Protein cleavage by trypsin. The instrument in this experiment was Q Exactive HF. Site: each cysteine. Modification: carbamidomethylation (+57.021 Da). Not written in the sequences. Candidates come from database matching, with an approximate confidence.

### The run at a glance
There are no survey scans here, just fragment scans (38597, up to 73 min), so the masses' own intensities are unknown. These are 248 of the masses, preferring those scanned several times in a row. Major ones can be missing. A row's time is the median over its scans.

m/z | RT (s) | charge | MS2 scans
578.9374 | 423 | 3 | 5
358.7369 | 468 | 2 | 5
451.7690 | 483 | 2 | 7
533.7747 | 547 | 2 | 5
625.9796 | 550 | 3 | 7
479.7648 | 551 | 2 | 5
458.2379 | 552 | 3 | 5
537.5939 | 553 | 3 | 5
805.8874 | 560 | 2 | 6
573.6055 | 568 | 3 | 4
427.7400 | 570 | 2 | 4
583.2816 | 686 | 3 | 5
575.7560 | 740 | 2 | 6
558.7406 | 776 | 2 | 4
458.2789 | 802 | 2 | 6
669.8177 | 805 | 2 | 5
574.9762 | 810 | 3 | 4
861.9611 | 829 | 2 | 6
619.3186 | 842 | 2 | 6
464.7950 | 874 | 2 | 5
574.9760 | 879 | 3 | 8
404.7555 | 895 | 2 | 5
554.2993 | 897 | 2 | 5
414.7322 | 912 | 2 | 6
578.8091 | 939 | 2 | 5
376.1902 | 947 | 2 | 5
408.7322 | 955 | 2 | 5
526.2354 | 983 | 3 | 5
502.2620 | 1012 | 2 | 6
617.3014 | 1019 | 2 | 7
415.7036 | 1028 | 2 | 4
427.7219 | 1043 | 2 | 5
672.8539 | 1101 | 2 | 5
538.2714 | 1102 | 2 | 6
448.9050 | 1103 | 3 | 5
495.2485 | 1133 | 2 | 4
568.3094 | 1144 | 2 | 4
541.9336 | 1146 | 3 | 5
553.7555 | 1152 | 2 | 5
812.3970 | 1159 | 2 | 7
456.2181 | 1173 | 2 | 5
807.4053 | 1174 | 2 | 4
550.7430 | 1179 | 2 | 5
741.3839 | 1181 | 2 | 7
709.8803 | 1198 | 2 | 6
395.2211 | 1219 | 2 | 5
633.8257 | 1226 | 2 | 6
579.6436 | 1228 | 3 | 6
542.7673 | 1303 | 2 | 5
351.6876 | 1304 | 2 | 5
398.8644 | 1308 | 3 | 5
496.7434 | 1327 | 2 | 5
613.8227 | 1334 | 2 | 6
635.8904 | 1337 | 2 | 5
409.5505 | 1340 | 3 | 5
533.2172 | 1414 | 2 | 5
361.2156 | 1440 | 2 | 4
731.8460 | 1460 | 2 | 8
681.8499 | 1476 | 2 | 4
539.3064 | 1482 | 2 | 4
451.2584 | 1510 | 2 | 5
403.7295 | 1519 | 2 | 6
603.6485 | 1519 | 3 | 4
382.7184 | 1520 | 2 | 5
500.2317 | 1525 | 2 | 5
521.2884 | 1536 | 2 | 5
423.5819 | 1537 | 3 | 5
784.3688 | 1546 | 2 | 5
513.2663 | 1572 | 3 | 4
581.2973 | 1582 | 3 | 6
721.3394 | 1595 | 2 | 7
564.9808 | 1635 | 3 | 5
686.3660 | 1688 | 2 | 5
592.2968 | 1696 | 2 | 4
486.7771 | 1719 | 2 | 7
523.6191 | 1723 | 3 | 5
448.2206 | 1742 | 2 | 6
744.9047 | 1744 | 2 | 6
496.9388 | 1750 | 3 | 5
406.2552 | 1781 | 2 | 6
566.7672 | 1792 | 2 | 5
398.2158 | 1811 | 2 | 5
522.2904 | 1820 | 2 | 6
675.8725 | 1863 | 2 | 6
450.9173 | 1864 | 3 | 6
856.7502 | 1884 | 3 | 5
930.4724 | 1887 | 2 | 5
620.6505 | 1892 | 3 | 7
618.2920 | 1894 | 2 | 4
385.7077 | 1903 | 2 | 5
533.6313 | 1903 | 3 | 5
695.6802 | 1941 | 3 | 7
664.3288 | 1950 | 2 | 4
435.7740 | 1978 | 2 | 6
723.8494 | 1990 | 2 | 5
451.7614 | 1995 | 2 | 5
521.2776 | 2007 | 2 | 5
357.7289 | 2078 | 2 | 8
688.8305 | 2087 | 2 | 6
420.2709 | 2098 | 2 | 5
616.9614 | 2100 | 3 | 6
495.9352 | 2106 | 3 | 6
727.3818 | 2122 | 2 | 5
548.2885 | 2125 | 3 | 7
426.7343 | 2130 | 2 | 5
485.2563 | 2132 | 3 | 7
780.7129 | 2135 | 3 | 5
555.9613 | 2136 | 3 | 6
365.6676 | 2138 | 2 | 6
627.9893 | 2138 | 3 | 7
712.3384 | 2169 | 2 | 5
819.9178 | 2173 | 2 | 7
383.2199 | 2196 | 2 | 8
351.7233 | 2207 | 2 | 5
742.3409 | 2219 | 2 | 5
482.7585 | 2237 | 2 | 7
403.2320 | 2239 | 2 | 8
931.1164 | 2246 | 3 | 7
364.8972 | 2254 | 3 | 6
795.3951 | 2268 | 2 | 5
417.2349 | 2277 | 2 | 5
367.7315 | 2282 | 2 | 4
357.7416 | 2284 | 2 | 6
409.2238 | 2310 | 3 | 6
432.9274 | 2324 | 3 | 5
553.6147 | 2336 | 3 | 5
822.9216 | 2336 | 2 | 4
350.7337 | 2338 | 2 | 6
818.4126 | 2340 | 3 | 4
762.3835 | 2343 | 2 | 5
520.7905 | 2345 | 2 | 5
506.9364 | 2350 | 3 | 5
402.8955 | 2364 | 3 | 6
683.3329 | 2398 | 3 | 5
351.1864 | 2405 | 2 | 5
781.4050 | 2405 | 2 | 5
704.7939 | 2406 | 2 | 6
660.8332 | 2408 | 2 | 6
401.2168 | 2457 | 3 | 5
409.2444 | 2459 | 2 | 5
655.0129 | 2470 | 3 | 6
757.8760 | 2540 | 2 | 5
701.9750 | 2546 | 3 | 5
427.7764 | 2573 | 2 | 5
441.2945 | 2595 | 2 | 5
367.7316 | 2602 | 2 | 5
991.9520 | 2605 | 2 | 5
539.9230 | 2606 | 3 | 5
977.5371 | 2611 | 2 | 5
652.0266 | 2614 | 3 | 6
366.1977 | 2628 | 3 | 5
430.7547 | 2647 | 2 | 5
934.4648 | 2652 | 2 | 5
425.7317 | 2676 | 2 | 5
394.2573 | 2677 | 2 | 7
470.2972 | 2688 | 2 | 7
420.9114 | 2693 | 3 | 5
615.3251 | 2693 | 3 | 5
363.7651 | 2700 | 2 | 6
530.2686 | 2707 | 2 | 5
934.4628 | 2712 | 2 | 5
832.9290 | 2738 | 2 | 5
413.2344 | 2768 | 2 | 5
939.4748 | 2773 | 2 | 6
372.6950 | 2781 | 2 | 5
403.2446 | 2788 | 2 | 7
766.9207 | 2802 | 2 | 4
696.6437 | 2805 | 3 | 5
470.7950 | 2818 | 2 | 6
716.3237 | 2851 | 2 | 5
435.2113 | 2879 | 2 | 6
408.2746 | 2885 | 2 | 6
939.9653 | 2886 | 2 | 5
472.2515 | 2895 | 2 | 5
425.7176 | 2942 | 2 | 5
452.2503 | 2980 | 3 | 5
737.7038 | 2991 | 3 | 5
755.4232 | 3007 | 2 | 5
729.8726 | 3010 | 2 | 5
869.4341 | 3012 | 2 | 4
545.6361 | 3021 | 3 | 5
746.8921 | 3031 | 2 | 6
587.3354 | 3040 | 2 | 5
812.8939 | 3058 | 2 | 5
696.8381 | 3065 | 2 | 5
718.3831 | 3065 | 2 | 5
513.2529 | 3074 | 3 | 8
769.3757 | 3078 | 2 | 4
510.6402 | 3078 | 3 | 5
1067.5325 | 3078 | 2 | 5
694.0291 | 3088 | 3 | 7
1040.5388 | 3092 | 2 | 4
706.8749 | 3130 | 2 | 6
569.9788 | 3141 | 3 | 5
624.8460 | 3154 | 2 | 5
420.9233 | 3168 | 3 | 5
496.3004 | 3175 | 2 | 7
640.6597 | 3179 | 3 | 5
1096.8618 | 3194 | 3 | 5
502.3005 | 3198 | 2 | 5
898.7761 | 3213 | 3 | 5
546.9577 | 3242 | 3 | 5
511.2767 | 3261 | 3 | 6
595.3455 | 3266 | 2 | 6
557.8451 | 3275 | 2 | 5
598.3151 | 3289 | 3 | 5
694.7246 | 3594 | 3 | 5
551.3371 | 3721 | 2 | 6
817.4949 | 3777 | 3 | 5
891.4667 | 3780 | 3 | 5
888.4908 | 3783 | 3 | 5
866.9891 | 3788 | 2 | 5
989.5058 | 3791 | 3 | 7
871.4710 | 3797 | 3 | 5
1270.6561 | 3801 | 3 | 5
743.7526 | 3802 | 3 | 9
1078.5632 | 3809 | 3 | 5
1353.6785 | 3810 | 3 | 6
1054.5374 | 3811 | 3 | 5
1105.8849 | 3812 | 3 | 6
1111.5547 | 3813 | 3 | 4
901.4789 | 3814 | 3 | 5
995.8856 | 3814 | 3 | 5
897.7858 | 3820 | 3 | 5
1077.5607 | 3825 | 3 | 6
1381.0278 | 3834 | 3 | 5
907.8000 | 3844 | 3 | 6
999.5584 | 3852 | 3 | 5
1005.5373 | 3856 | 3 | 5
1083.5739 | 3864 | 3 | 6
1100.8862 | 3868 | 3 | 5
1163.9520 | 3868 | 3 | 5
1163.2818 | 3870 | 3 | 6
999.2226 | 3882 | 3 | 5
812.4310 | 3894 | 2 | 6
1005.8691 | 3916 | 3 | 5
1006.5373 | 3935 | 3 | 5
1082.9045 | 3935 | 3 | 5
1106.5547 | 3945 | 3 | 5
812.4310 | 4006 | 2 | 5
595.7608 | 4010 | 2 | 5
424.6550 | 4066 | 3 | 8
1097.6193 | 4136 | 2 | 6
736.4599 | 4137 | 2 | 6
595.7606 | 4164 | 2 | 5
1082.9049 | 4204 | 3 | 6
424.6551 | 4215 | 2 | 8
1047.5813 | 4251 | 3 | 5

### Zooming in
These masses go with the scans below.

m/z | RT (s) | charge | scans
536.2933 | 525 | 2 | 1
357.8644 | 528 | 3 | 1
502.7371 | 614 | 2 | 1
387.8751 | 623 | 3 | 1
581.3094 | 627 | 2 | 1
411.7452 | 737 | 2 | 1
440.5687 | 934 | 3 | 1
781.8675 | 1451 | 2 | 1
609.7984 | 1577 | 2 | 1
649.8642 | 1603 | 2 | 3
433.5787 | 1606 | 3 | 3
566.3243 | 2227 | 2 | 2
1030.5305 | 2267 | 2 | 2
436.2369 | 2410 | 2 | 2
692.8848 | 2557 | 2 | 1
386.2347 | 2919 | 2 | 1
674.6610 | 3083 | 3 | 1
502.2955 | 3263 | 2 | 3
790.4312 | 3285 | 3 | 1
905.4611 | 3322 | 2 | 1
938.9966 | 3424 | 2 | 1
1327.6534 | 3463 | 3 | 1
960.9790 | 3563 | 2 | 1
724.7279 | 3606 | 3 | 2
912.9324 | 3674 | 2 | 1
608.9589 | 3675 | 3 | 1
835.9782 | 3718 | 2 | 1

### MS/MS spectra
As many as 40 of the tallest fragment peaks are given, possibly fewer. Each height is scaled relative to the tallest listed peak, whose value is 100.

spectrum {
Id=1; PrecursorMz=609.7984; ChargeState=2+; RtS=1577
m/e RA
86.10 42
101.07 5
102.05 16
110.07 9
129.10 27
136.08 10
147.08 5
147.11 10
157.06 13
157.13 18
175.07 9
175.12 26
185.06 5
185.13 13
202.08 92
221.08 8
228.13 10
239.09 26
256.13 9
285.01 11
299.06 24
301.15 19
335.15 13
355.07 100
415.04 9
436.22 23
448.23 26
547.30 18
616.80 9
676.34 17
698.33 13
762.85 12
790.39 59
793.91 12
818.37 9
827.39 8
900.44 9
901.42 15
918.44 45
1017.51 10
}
Fragment assignments:
y1	175.12
y2	335.15
y3	448.23
y4	547.30
y5	676.34
y6	790.39
y7	918.44
y8	1017.51
b2	202.08
b3	301.15
y7-H2O	900.44
y7-NH3	901.42
b2-NH3	185.06
internal VQ	228.13
imm L/I	86.10
imm Q	101.07
imm E	102.05
First choice: SNVQNEVLCR
Estimated confidence: 99%

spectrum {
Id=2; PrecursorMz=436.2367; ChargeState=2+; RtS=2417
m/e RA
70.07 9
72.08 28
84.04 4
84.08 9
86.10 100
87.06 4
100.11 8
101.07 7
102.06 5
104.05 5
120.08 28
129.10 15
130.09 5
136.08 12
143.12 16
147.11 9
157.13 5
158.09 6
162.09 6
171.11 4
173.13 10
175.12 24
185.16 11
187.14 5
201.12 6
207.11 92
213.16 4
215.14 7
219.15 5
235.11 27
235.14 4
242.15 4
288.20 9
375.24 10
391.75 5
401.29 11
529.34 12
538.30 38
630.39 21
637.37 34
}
Fragment assignments:
y1	175.12
y2	288.20
y3	375.24
y4	538.30
y5	637.37
b2	235.11
y1-NH3	158.09
a2	207.11
internal SL-CO	173.13
internal SL	201.12
imm V	72.08
imm L/I	86.10
imm F	120.08
imm Y	136.08
First choice: SFVYSLR
Estimated confidence: 99%

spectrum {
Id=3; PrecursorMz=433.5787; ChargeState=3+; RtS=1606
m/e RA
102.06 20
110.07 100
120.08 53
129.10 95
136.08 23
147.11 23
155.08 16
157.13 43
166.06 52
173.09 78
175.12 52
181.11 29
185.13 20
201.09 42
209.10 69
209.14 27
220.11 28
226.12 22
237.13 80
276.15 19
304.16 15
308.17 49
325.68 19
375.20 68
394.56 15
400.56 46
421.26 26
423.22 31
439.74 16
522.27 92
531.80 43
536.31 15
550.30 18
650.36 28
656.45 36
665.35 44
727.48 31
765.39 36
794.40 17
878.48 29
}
Fragment assignments:
y1	175.12
y2	304.16
y3	375.20
y4	522.27
y5	650.36
y5(2+)	325.68
y6	765.39
y7	878.48
y7(2+)	439.74
y9(2+)	531.80
y10(3+)	400.56
b2	237.13
b3	308.17
b4	421.26
a2	209.14
internal AI-CO	157.13
internal AE-CO	173.09
internal HA-CO	181.11
internal AI	185.13
internal AE	201.09
internal HA	209.10
imm E	102.06
imm H	110.07
imm F	120.08
First choice: VHAIIDKFAER
Estimated confidence: 99%

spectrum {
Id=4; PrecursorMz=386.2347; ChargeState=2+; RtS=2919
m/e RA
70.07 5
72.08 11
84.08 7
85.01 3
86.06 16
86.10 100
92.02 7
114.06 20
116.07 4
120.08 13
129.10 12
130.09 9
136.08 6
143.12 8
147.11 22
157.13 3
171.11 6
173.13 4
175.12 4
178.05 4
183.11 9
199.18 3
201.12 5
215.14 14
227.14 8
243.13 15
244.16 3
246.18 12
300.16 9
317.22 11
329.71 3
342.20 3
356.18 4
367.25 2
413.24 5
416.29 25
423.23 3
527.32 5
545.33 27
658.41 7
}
Fragment assignments:
y1	147.11
y2	246.18
y3	317.22
y4	416.29
y5	545.33
y6	658.41
y6(2+)	329.71
b1	114.06
b2	227.14
b3	356.18
y1-H2O	129.10
y1-NH3	130.09
y5-H2O	527.32
a1	86.06
internal VA-CO	143.12
internal VA	171.11
internal LE-CO	215.14
internal LE	243.13
internal EVA	300.16
internal LEV	342.20
internal LEVA	413.24
imm V	72.08
imm K-NH3	84.08
imm L/I	86.10
First choice: [+42.0106]-ALEVAVK
Estimated confidence: 99%

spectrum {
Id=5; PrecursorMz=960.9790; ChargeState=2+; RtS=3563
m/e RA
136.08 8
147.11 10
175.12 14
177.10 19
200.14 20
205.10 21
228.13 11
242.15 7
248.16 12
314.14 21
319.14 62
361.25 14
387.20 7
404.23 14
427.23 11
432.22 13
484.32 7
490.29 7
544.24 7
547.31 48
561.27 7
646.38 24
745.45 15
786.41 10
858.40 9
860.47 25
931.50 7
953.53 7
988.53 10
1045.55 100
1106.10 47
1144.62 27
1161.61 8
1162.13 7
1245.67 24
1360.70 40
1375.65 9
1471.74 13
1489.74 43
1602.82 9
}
Fragment assignments:
y1	147.11
y2	248.16
y3	361.25
y4	490.29
y5	547.31
y6	646.38
y7	745.45
y8	860.47
b2	205.10
b3	319.14
b4	432.22
b5	561.27
b5-NH3	544.24
a2	177.10
a4	404.23
First choice: GFNIEDVVGEDVVGELTK with an M+1 precursor
Estimated confidence: 90%

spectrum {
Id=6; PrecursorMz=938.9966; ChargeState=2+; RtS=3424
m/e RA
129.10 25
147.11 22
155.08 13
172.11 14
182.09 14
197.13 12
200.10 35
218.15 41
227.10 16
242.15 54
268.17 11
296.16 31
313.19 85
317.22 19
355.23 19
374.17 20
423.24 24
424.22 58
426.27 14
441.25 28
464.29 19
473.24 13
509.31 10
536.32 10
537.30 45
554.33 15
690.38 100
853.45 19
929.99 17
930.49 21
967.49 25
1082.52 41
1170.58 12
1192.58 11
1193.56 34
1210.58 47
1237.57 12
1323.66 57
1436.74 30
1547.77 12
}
Fragment assignments:
y1	147.11
y2	218.15
y3	317.22
y4	464.29
y6	690.38
y7	853.45
y8	967.49
y9	1082.52
y10	1210.58
y11	1323.66
y12	1436.74
b2	200.10
b3	313.19
b4	441.25
b5	554.33
y1-H2O	129.10
y10-NH3	1193.56
y13-NH3	1547.77
b2-H2O	182.09
b3-NH3	296.16
b4-H2O	423.24
b4-NH3	424.22
b5-H2O	536.32
b5-NH3	537.30
b10-NH3	1170.58
a2	172.11
parent-H2O(2+)	929.99
parent-NH3(2+)	930.49
internal PE	227.10
internal LQ	242.15
internal LQL	355.23
internal PEF	374.17
internal ALQL	426.27
internal PEFV	473.24
First choice: QALQLLQDNYPEFVAK
Estimated confidence: 99%

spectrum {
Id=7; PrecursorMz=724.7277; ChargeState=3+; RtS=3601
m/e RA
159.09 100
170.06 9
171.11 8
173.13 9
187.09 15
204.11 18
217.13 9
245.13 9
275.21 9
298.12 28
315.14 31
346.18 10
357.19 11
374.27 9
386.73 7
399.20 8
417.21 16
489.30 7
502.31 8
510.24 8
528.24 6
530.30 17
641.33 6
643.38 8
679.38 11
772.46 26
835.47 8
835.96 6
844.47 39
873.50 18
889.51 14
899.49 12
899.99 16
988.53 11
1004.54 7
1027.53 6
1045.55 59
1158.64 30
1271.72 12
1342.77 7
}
Fragment assignments:
y2	275.21
y3	374.27
y4	489.30
y7	772.46
y7(2+)	386.73
y8	873.50
y9	988.53
y10	1045.55
y11	1158.64
y12	1271.72
y13	1342.77
y16(2+)	844.47
b2	171.11
b3	357.19
y10-H2O	1027.53
y16-H2O(2+)	835.47
y16-NH3(2+)	835.96
y17-H2O(2+)	899.49
y17-NH3(2+)	899.99
internal PF-CO	217.13
internal PF	245.13
internal WQ	315.14
internal PFT	346.18
internal PFTA	417.21
internal PFTAL	530.30
internal PFTALL	643.38
imm W	159.09
First choice: GLWQPFTALLGDTPSVDVKK
Estimated confidence: 99%

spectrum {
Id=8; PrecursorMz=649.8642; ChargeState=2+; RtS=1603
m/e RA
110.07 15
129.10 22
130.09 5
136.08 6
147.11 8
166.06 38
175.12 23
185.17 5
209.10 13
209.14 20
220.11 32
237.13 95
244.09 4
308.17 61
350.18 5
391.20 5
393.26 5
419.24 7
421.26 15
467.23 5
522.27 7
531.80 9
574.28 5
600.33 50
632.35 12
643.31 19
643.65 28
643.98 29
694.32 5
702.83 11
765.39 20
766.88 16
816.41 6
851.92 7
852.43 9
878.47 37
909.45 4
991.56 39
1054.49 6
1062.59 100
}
Same neutral mass as scan 3, in a different charge state and at about the same time. The peaks in common include scan 3's b2, b3, b4, y1, y4, y6, y7 and y9(2+).
Fragment assignments:
y1	175.12
y4	522.27
y6	765.39
y7	878.47
y8	991.56
y9	1062.59
y9(2+)	531.80
y10(2+)	600.33
b2	237.13
b3	308.17
b4	421.26
y5-H2O	632.35
a2	209.14
a4	393.26
internal HA	209.10
internal DKF	391.20
imm H	110.07
First choice: VHAIIDKFAER
Estimated confidence: 99%

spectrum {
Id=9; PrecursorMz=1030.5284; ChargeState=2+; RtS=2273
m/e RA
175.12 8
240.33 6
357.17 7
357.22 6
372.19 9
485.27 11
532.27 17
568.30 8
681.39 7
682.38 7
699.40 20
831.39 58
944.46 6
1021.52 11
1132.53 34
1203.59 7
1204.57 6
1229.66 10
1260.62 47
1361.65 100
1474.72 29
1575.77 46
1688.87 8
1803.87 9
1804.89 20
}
Fragment assignments:
y1	175.12
y4	532.27
y7	831.39
y8	944.46
y10	1132.53
y11	1203.59
y12	1260.62
y13	1361.65
y14	1474.72
y15	1575.77
y16	1688.87
y17	1803.87
b3	372.19
b4	485.27
b6	699.40
b12	1229.66
b5-H2O	568.30
b6-H2O	681.39
b6-NH3	682.38
parent-H2O(2+)	1021.52
internal QDI	357.17
First choice: KQDITITGASTLPSDEVER
Estimated confidence: 99%

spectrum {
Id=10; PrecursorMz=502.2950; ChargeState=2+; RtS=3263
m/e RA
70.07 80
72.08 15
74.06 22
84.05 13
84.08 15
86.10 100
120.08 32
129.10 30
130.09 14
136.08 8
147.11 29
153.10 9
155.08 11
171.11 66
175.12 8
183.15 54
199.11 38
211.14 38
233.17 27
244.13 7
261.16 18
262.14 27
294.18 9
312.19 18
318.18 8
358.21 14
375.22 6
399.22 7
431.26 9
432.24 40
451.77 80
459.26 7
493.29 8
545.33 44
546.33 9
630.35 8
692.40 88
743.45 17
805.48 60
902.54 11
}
Fragment assignments:
y1	147.11
y2	262.14
y3	375.22
y4	432.24
y5	545.33
y6	692.40
y7	805.48
y8	902.54
y8(2+)	451.77
b2	199.11
b3	312.19
b4	459.26
y1-H2O	129.10
y1-NH3	130.09
y2-H2O	244.13
b3-H2O	294.18
a1	74.06
a2	171.11
a4	431.26
parent-H2O(2+)	493.29
internal PL-CO	183.15
internal PL	211.14
internal LF-CO	233.17
internal LF	261.16
internal FLG	318.18
internal PLF	358.21
internal LGLD	399.22
imm P	70.07
imm K-NH3	84.08
imm L/I	86.10
imm F	120.08
First choice: TPLFLGLDK
Estimated confidence: 99%

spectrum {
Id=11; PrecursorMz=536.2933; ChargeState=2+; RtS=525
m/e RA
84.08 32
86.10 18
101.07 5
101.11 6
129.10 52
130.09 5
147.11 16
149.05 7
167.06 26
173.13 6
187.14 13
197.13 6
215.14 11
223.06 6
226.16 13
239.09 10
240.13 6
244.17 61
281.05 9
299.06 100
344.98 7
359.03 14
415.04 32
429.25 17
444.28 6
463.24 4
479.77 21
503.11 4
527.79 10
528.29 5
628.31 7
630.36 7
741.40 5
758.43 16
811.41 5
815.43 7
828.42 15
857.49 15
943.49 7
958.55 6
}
Fragment assignments:
y1	147.11
y2	244.17
y4	444.28
y7	815.43
y8	943.49
b5	628.31
b7	828.42
b8(2+)	463.24
y1-H2O	129.10
y1-NH3	130.09
y2-H2O	226.16
b2-NH3	240.13
a1	101.11
imm K-NH3	84.08
imm L/I	86.10
imm Q	101.07
First choice: KQQQDSLPK
Estimated confidence: 99%

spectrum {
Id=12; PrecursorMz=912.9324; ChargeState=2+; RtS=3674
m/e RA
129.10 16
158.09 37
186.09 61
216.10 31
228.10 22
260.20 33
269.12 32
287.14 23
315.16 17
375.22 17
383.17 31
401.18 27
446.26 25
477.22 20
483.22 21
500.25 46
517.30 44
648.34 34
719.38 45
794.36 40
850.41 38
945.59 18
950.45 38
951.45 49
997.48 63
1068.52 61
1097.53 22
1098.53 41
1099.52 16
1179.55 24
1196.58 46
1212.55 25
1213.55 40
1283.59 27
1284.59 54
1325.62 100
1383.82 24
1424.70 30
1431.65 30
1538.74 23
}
Fragment assignments:
y2	260.20
y3	375.22
y4	446.26
y5	517.30
y6	648.34
y7	719.38
y8	850.41
y9	997.48
y10	1068.52
y11	1196.58
y12	1325.62
y13	1424.70
y14	1538.74
b2	186.09
b3	287.14
b4	401.18
b5	500.25
y1-H2O	129.10
y11-NH3	1179.55
b3-H2O	269.12
b4-H2O	383.17
b5-NH3	483.22
a2	158.09
internal TN	216.10
internal TNV	315.16
First choice: NATNVEQAFMAMAADIK
Estimated confidence: 99%

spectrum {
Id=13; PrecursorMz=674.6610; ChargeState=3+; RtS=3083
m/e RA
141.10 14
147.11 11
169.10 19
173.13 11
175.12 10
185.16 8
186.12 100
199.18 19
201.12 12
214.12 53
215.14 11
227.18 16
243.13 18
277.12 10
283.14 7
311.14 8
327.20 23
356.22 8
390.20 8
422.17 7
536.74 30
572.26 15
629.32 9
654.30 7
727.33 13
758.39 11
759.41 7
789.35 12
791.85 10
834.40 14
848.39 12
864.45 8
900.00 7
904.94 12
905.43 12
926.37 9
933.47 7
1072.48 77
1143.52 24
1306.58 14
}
Fragment assignments:
y1	147.11
y5	629.32
y6	789.35
y8	1072.48
y8(2+)	536.74
y9	1143.52
y9(2+)	572.26
y10	1306.58
y11(2+)	727.33
y12(2+)	791.85
y13(2+)	848.39
y14(2+)	904.94
b2	214.12
b3	327.20
b8-NH3	933.47
a2	186.12
internal AP-CO	141.10
internal AP	169.10
internal LL-CO	199.18
internal LE-CO	215.14
internal LL	227.18
internal LE	243.13
internal EF	277.12
internal FY-CO	283.14
internal FY	311.14
internal LLE	356.22
internal LEF	390.20
First choice: NVLLEFYAPWCGHCKK
Estimated confidence: 99%

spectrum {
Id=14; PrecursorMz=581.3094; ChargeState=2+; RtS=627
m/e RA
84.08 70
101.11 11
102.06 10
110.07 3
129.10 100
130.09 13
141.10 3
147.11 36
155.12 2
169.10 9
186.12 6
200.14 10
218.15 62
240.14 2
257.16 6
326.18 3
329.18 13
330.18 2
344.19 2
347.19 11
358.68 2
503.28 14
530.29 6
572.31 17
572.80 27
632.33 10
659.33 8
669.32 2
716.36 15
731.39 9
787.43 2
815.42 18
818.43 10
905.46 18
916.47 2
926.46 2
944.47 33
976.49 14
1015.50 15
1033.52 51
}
Fragment assignments:
y1	147.11
y2	218.15
y3	347.19
y5	503.28
y6	632.33
y7	731.39
y8	818.43
y9	905.46
y10	976.49
y11	1033.52
b2	186.12
b3	257.16
b4	344.19
b6	530.29
b7	659.33
b7(2+)	330.18
b8	716.36
b8(2+)	358.68
b9	815.42
b10	944.47
b11	1015.50
y1-H2O	129.10
y1-NH3	130.09
y2-H2O	200.14
y3-H2O	329.18
b2-NH3	169.10
b3-NH3	240.14
b4-H2O	326.18
b10-H2O	926.46
a1	101.11
a9	787.43
a10	916.47
parent-H2O(2+)	572.31
parent-NH3(2+)	572.80
imm K-NH3	84.08
imm E	102.06
First choice: KGASSVEGVEAK
Estimated confidence: 99%

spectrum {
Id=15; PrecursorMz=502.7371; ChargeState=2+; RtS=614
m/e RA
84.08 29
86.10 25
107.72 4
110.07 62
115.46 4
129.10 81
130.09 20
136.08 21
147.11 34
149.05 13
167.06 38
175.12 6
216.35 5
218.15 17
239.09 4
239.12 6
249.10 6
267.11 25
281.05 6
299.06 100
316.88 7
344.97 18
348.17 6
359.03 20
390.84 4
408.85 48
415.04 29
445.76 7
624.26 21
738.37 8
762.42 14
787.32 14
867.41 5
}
Fragment assignments: none made
First choice: no reliable match

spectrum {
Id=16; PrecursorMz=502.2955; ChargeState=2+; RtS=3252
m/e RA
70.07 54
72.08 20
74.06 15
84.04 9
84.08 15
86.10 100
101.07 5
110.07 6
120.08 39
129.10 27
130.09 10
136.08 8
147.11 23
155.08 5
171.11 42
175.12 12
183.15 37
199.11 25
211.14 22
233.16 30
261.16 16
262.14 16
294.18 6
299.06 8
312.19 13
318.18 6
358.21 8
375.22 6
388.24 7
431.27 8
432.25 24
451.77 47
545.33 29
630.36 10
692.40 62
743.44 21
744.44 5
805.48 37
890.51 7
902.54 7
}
The same precursor as scan 10 and at about the same time. Recurring here: scan 10's y2, y3, y4, y5, y6, y7, y8 and y8(2+).
Fragment assignments:
y1	147.11
y2	262.14
y3	375.22
y4	432.25
y5	545.33
y6	692.40
y7	805.48
y8	902.54
y8(2+)	451.77
b2	199.11
b3	312.19
y1-H2O	129.10
y1-NH3	130.09
b3-H2O	294.18
a1	74.06
a2	171.11
internal PL-CO	183.15
internal PL	211.14
internal LF-CO	233.16
internal LF	261.16
internal FLG	318.18
internal PLF	358.21
internal LFLG	431.27
imm P	70.07
imm K-NH3	84.08
imm L/I	86.10
imm F	120.08
First choice: TPLFLGLDK
Estimated confidence: 99%

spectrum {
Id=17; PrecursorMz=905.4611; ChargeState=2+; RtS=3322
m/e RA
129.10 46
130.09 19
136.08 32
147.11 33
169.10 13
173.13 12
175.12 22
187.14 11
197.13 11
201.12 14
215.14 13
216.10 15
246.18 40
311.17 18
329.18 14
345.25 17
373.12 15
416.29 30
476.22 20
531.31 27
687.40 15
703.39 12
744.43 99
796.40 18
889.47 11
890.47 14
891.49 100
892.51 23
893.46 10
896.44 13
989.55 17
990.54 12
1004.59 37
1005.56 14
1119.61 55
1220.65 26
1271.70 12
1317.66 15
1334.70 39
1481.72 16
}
Fragment assignments:
y1	147.11
y2	246.18
y3	345.25
y4	416.29
y5	531.31
y7	687.40
y8	744.43
y9	891.49
y10	1004.59
y11	1119.61
y12	1220.65
y13	1334.70
y14	1481.72
b2	201.12
b3	329.18
b4	476.22
y1-H2O	129.10
y1-NH3	130.09
y13-NH3	1317.66
y15-H2O(2+)	796.40
b3-H2O	311.17
a2	173.13
parent-H2O(2+)	896.44
internal SQ	216.10
First choice: LSQM[+15.9949]NTDLFGGVDAVVK
Estimated confidence: 90%

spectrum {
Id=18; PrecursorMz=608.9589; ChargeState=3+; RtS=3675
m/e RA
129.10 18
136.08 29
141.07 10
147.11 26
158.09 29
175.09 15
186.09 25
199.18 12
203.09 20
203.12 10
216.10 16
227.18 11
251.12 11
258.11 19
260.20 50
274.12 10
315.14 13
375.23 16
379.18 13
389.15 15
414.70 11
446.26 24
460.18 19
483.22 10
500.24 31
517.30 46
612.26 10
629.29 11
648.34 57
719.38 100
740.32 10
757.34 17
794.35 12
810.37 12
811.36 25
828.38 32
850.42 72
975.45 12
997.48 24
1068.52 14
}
Same neutral mass as scan 12, at another charge and at about the same time. The peaks in common include that scan's y3, y4, y5, y6, y7, y8, y9 and y10.
Fragment assignments:
y1	147.11
y2	260.20
y3	375.23
y4	446.26
y5	517.30
y6	648.34
y7	719.38
y8	850.42
y9	997.48
y10	1068.52
b2	186.09
b5	500.24
b6	629.29
b7	757.34
b8	828.38
b9	975.45
y1-H2O	129.10
b5-NH3	483.22
b6-NH3	612.26
b7-NH3	740.32
b8-H2O	810.37
b8-NH3	811.36
a2	158.09
internal MA-CO	175.09
internal MA	203.09
internal TN	216.10
internal EQ	258.11
internal AMA	274.12
internal MAAD	389.15
First choice: NATNVEQAFMAMAADIK
Estimated confidence: 99%

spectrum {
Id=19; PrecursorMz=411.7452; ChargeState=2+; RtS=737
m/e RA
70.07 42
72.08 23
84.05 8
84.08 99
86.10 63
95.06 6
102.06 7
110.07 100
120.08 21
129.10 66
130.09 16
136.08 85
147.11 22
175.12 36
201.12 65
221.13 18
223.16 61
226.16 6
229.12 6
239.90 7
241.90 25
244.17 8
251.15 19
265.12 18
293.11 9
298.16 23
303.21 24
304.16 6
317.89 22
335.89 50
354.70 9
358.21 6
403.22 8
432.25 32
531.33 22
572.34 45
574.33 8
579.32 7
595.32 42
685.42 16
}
Fragment assignments:
y1	147.11
y2	244.17
y4	358.21
y6	572.34
y7	685.42
b2	251.15
b6	579.32
y1-H2O	129.10
y1-NH3	130.09
y2-H2O	226.16
y5-H2O(2+)	221.13
a2	223.16
imm P	70.07
imm K-NH3	84.08
imm L/I	86.10
imm H	110.07
First choice: HILTGGPK
Estimated confidence: 95%

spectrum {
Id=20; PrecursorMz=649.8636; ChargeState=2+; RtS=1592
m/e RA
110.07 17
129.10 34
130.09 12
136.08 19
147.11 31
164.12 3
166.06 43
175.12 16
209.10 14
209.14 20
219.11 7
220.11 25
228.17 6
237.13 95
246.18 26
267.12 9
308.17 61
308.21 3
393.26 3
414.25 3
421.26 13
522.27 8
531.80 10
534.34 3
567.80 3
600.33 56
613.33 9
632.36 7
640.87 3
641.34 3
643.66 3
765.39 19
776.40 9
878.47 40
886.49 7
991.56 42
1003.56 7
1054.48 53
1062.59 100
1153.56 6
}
Same precursor as scan 8 and at about the same time. Shared peaks include that scan's y1, y4, y6, y7, y8, y9, y9(2+) and y10(2+).
Fragment assignments:
y1	175.12
y4	522.27
y6	765.39
y7	878.47
y8	991.56
y9	1062.59
y9(2+)	531.80
y10(2+)	600.33
b2	237.13
b3	308.17
b4	421.26
b5	534.34
y5-H2O	632.36
a2	209.14
a4	393.26
parent-NH3(2+)	641.34
internal HA	209.10
internal FA	219.11
imm H	110.07
First choice: VHAIIDKFAER
Estimated confidence: 99%

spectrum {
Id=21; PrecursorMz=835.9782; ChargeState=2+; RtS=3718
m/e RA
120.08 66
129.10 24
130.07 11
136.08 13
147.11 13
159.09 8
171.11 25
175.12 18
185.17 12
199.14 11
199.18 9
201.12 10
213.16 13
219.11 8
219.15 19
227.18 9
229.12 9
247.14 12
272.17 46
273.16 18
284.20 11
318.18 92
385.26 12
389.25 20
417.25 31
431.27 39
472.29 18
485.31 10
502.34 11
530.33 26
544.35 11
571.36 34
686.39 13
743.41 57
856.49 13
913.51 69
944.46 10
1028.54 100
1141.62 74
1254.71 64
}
Fragment assignments:
y1	175.12
y2	272.17
y3	385.26
y4	472.29
y5	571.36
y6	686.39
y7	743.41
y8	856.49
y9	913.51
y10	1028.54
y11	1141.62
y12	1254.71
b2	171.11
b3	318.18
b4	417.25
b5	530.33
a4	389.25
a5	502.34
internal VL-CO	185.17
internal LI-CO	199.18
internal SL	201.12
internal VL	213.16
internal AF	219.11
internal FV-CO	219.15
internal LI	227.18
internal ID	229.12
internal FV	247.14
internal AFVL	431.27
imm F	120.08
First choice: VAFVLIDGLGDVSLPR
Estimated confidence: 99%

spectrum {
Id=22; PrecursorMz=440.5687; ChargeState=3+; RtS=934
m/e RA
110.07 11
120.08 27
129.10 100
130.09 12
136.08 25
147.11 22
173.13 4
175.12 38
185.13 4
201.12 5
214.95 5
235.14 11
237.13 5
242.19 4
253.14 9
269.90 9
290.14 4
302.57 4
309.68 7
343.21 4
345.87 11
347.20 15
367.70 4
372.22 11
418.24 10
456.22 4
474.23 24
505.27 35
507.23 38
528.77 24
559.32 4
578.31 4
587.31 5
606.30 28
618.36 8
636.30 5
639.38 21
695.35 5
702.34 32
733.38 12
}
Fragment assignments:
y1	175.12
y2	290.14
y3	418.24
y4	505.27
y4(2+)	253.14
y5	618.36
y5(2+)	309.68
y6	733.38
b4	474.23
b5	587.31
b6	702.34
b4-H2O	456.22
a5	559.32
First choice: RTESIDLSKDR
Estimated confidence: 99%

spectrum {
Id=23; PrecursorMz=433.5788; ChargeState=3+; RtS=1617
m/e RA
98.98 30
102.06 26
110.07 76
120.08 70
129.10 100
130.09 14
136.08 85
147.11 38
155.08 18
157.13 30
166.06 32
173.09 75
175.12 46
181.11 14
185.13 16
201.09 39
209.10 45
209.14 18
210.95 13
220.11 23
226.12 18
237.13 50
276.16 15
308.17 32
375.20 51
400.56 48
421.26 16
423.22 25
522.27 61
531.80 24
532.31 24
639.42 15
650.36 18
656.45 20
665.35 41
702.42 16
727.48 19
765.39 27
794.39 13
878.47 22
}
Same precursor as scan 3 and at about the same time. Recurring here: scan 3's y1, y3, y4, y5, y6, y7, y9(2+) and y10(3+).
Fragment assignments:
y1	175.12
y3	375.20
y4	522.27
y5	650.36
y6	765.39
y7	878.47
y9(2+)	531.80
y10(3+)	400.56
b2	237.13
b3	308.17
b4	421.26
a2	209.14
imm E	102.06
imm H	110.07
imm F	120.08
First choice: VHAIIDKFAER
Estimated confidence: 99%

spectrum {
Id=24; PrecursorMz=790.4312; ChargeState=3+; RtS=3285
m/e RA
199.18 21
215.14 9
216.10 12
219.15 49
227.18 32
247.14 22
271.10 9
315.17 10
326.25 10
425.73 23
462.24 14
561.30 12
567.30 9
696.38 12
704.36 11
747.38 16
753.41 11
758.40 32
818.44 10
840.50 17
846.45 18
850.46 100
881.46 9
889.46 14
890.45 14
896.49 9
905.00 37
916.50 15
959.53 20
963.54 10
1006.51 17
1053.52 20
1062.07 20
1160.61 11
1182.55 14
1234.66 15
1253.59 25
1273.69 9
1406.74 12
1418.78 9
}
Fragment assignments:
y6	696.38
y7	753.41
y8	850.46
y8(2+)	425.73
y9	963.54
y12	1234.66
y14	1418.78
y18(2+)	905.00
y21(2+)	1062.07
b2	247.14
b5	561.30
b14	1406.74
y11-NH3	1160.61
a2	219.15
internal TN	216.10
internal VTN	315.17
internal PGPMLA	567.30
First choice: FVTNVPGVHAIGDVIPGPMLAHK
Estimated confidence: 90%

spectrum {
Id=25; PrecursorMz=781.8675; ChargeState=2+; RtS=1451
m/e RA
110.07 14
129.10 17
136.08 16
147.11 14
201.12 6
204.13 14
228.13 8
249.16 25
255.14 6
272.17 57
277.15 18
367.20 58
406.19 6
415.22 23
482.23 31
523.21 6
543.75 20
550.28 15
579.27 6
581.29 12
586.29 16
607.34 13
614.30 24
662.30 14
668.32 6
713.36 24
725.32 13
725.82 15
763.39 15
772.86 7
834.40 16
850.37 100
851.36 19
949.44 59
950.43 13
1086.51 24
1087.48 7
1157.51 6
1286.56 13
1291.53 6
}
Fragment assignments:
y2	272.17
y6	662.30
y8	850.37
y9	949.44
y10	1086.51
y10(2+)	543.75
y11	1157.51
y11(2+)	579.27
y12	1286.56
y13(2+)	725.32
b2	277.15
b3	406.19
b5	614.30
b6	713.36
b12	1291.53
y2-NH3	255.14
a2	249.16
a5	586.29
parent-H2O(2+)	772.86
imm H	110.07
imm Y	136.08
y13(2+) 13C	725.82
First choice: IYEAHVGMSSSEPR
Estimated confidence: 99%

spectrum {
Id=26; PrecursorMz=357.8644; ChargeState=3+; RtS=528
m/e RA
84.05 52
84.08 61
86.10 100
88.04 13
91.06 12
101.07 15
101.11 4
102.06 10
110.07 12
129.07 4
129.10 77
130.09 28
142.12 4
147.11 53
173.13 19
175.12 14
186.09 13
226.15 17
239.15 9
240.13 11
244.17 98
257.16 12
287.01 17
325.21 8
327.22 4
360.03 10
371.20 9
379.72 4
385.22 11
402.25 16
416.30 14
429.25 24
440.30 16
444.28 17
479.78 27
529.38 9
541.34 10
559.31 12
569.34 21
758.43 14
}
The same neutral mass as scan 11, in a different charge state and at about the same time. Recurring here: scan 11's y1, y2 and y4.
Fragment assignments:
y1	147.11
y2	244.17
y4	444.28
y5	559.31
b2	257.16
b3	385.22
y1-H2O	129.10
y1-NH3	130.09
y2-H2O	226.15
b2-H2O	239.15
b2-NH3	240.13
a1	101.11
imm Q-NH3	84.05
imm K-NH3	84.08
imm L/I	86.10
imm D	88.04
imm Q	101.07
First choice: KQQQDSLPK
Estimated confidence: 99%

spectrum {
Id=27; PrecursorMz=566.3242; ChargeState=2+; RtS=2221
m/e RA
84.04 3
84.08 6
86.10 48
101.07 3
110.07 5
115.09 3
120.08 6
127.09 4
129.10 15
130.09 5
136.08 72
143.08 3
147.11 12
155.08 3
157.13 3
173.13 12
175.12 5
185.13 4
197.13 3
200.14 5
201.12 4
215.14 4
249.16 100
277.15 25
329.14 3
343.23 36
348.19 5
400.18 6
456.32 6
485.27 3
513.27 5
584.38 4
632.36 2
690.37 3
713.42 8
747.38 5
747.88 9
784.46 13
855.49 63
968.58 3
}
Fragment assignments:
y1	147.11
y3	343.23
y4	456.32
y5	584.38
y6	713.42
y7	784.46
y8	855.49
y9	968.58
b2	277.15
b3	348.19
y1-H2O	129.10
y1-NH3	130.09
a2	249.16
internal AA-CO	115.09
internal AA	143.08
internal IA-CO	157.13
internal IA	185.13
internal PV	197.13
internal AEQ	329.14
internal AAEQ	400.18
imm E-H2O	84.04
imm K-NH3	84.08
imm L/I	86.10
imm Q	101.07
imm Y	136.08
First choice: YIAAEQLPVK
Estimated confidence: 99%

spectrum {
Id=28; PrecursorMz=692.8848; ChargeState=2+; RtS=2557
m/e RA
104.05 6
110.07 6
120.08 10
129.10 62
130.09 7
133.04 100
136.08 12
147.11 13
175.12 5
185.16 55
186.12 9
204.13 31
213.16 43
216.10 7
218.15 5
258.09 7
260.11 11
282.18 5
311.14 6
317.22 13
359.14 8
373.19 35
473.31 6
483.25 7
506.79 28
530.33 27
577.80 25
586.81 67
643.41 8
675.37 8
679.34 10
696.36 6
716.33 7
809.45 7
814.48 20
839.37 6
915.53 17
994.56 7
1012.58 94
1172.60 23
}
Fragment assignments:
y1	147.11
y2	204.13
y3	317.22
y5	473.31
y6	530.33
y7	643.41
y9	814.48
y10	915.53
y11	1012.58
y11(2+)	506.79
y12	1172.60
y12(2+)	586.81
b2	213.16
b3	373.19
y1-H2O	129.10
y1-NH3	130.09
y2-H2O	186.12
y11-H2O	994.56
y12-H2O(2+)	577.80
a2	185.16
internal CP	258.09
internal VC	260.11
internal CPT	359.14
internal PTGNI	483.25
imm C(cam)	133.04
First choice: LVCPTGNIGGVIGK
Estimated confidence: 99%

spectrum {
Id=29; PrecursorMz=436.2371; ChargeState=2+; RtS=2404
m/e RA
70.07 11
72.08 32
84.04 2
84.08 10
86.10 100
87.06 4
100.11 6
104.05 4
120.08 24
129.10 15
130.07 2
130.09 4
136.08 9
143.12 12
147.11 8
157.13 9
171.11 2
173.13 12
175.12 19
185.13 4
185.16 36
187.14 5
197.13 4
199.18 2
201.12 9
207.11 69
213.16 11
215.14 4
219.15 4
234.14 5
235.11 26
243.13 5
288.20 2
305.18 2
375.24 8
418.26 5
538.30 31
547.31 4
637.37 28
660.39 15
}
Same precursor as scan 2 and at about the same time. Shared peaks include that scan's b2, y1, y2, y3, y4 and y5.
Fragment assignments:
y1	175.12
y2	288.20
y3	375.24
y4	538.30
y5	637.37
b2	235.11
a2	207.11
internal SL-CO	173.13
internal SL	201.12
imm V	72.08
imm L/I	86.10
imm F	120.08
imm Y	136.08
First choice: SFVYSLR
Estimated confidence: 95%

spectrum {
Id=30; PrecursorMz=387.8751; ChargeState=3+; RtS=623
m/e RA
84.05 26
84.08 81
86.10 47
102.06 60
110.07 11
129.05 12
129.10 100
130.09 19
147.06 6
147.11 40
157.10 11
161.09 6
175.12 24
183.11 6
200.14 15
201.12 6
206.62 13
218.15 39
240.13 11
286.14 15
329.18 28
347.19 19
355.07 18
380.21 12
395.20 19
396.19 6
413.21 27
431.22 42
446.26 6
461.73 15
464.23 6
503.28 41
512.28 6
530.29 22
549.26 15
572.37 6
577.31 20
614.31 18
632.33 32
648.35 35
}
Same neutral mass as scan 14, in a different charge state and at about the same time. Recurring here: that scan's b6, y1, y2, y3, y5 and y6.
Fragment assignments:
y1	147.11
y2	218.15
y3	347.19
y4	446.26
y5	503.28
y6	632.33
b5	431.22
b6	530.29
y1-H2O	129.10
y1-NH3	130.09
y2-H2O	200.14
y2-NH3	201.12
y3-H2O	329.18
y6-H2O	614.31
b3-NH3	240.13
b5-H2O	413.21
b6-H2O	512.28
b10-NH3(2+)	464.23
internal VEG	286.14
imm E-H2O	84.05
imm K-NH3	84.08
imm E	102.06
First choice: KGASSVEGVEAK
Estimated confidence: 99%

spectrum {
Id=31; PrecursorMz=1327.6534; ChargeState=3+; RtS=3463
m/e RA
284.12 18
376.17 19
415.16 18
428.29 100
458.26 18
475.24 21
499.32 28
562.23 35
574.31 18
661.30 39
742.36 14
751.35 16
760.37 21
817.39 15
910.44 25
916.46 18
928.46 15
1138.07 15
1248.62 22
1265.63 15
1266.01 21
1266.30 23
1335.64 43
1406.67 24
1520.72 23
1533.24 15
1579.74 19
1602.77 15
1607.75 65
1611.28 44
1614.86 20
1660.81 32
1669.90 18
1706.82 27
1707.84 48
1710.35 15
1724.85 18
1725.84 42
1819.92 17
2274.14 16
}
Fragment assignments:
y4	428.29
y5	499.32
y11	1248.62
y12	1335.64
y13	1406.67
y14	1520.72
y15	1607.75
y16	1706.82
y17	1819.92
y17(2+)	910.44
y21	2274.14
y27(2+)	1533.24
y29(2+)	1611.28
y30(2+)	1660.81
y31(2+)	1710.35
y34(3+)	1265.63
b3	284.12
b4	415.16
b5	562.23
b6	661.30
b7	760.37
b8	817.39
b9	916.46
b14	1579.74
b15	1707.84
b20(2+)	1138.07
y29-NH3(2+)	1602.77
b7-H2O	742.36
internal PMF	376.17
internal PMFV	475.24
First choice: DAPMFVVGVNEKEYKPELDIVSNASCTTNCLAPLAK
Estimated confidence: 99%

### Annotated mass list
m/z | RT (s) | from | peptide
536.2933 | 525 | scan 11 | KQQQDSLPK
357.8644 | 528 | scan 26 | KQQQDSLPK
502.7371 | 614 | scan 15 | not assigned
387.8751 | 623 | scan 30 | KGASSVEGVEAK
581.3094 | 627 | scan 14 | KGASSVEGVEAK
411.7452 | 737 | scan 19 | HILTGGPK
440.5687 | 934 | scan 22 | RTESIDLSKDR
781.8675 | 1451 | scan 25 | IYEAHVGMSSSEPR
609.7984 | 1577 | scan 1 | SNVQNEVLCR
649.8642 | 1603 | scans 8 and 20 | VHAIIDKFAER
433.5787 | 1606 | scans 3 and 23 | VHAIIDKFAER
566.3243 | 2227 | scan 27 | YIAAEQLPVK
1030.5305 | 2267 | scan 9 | KQDITITGASTLPSDEVER
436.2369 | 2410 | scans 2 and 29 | SFVYSLR
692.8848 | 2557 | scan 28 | LVCPTGNIGGVIGK
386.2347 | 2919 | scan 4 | [+42.0106]-ALEVAVK
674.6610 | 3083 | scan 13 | NVLLEFYAPWCGHCKK
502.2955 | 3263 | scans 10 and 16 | TPLFLGLDK
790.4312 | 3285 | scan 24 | FVTNVPGVHAIGDVIPGPMLAHK
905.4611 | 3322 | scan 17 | LSQM[+15.9949]NTDLFGGVDAVVK
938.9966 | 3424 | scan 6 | QALQLLQDNYPEFVAK
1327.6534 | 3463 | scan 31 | DAPMFVVGVNEKEYKPELDIVSNASCTTNCLAPLAK
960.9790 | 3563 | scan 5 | GFNIEDVVGEDVVGELTK with an M+1 precursor
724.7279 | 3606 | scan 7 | GLWQPFTALLGDTPSVDVKK
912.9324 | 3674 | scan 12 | NATNVEQAFMAMAADIK
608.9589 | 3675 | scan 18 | NATNVEQAFMAMAADIK
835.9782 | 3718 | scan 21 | VAFVLIDGLGDVSLPR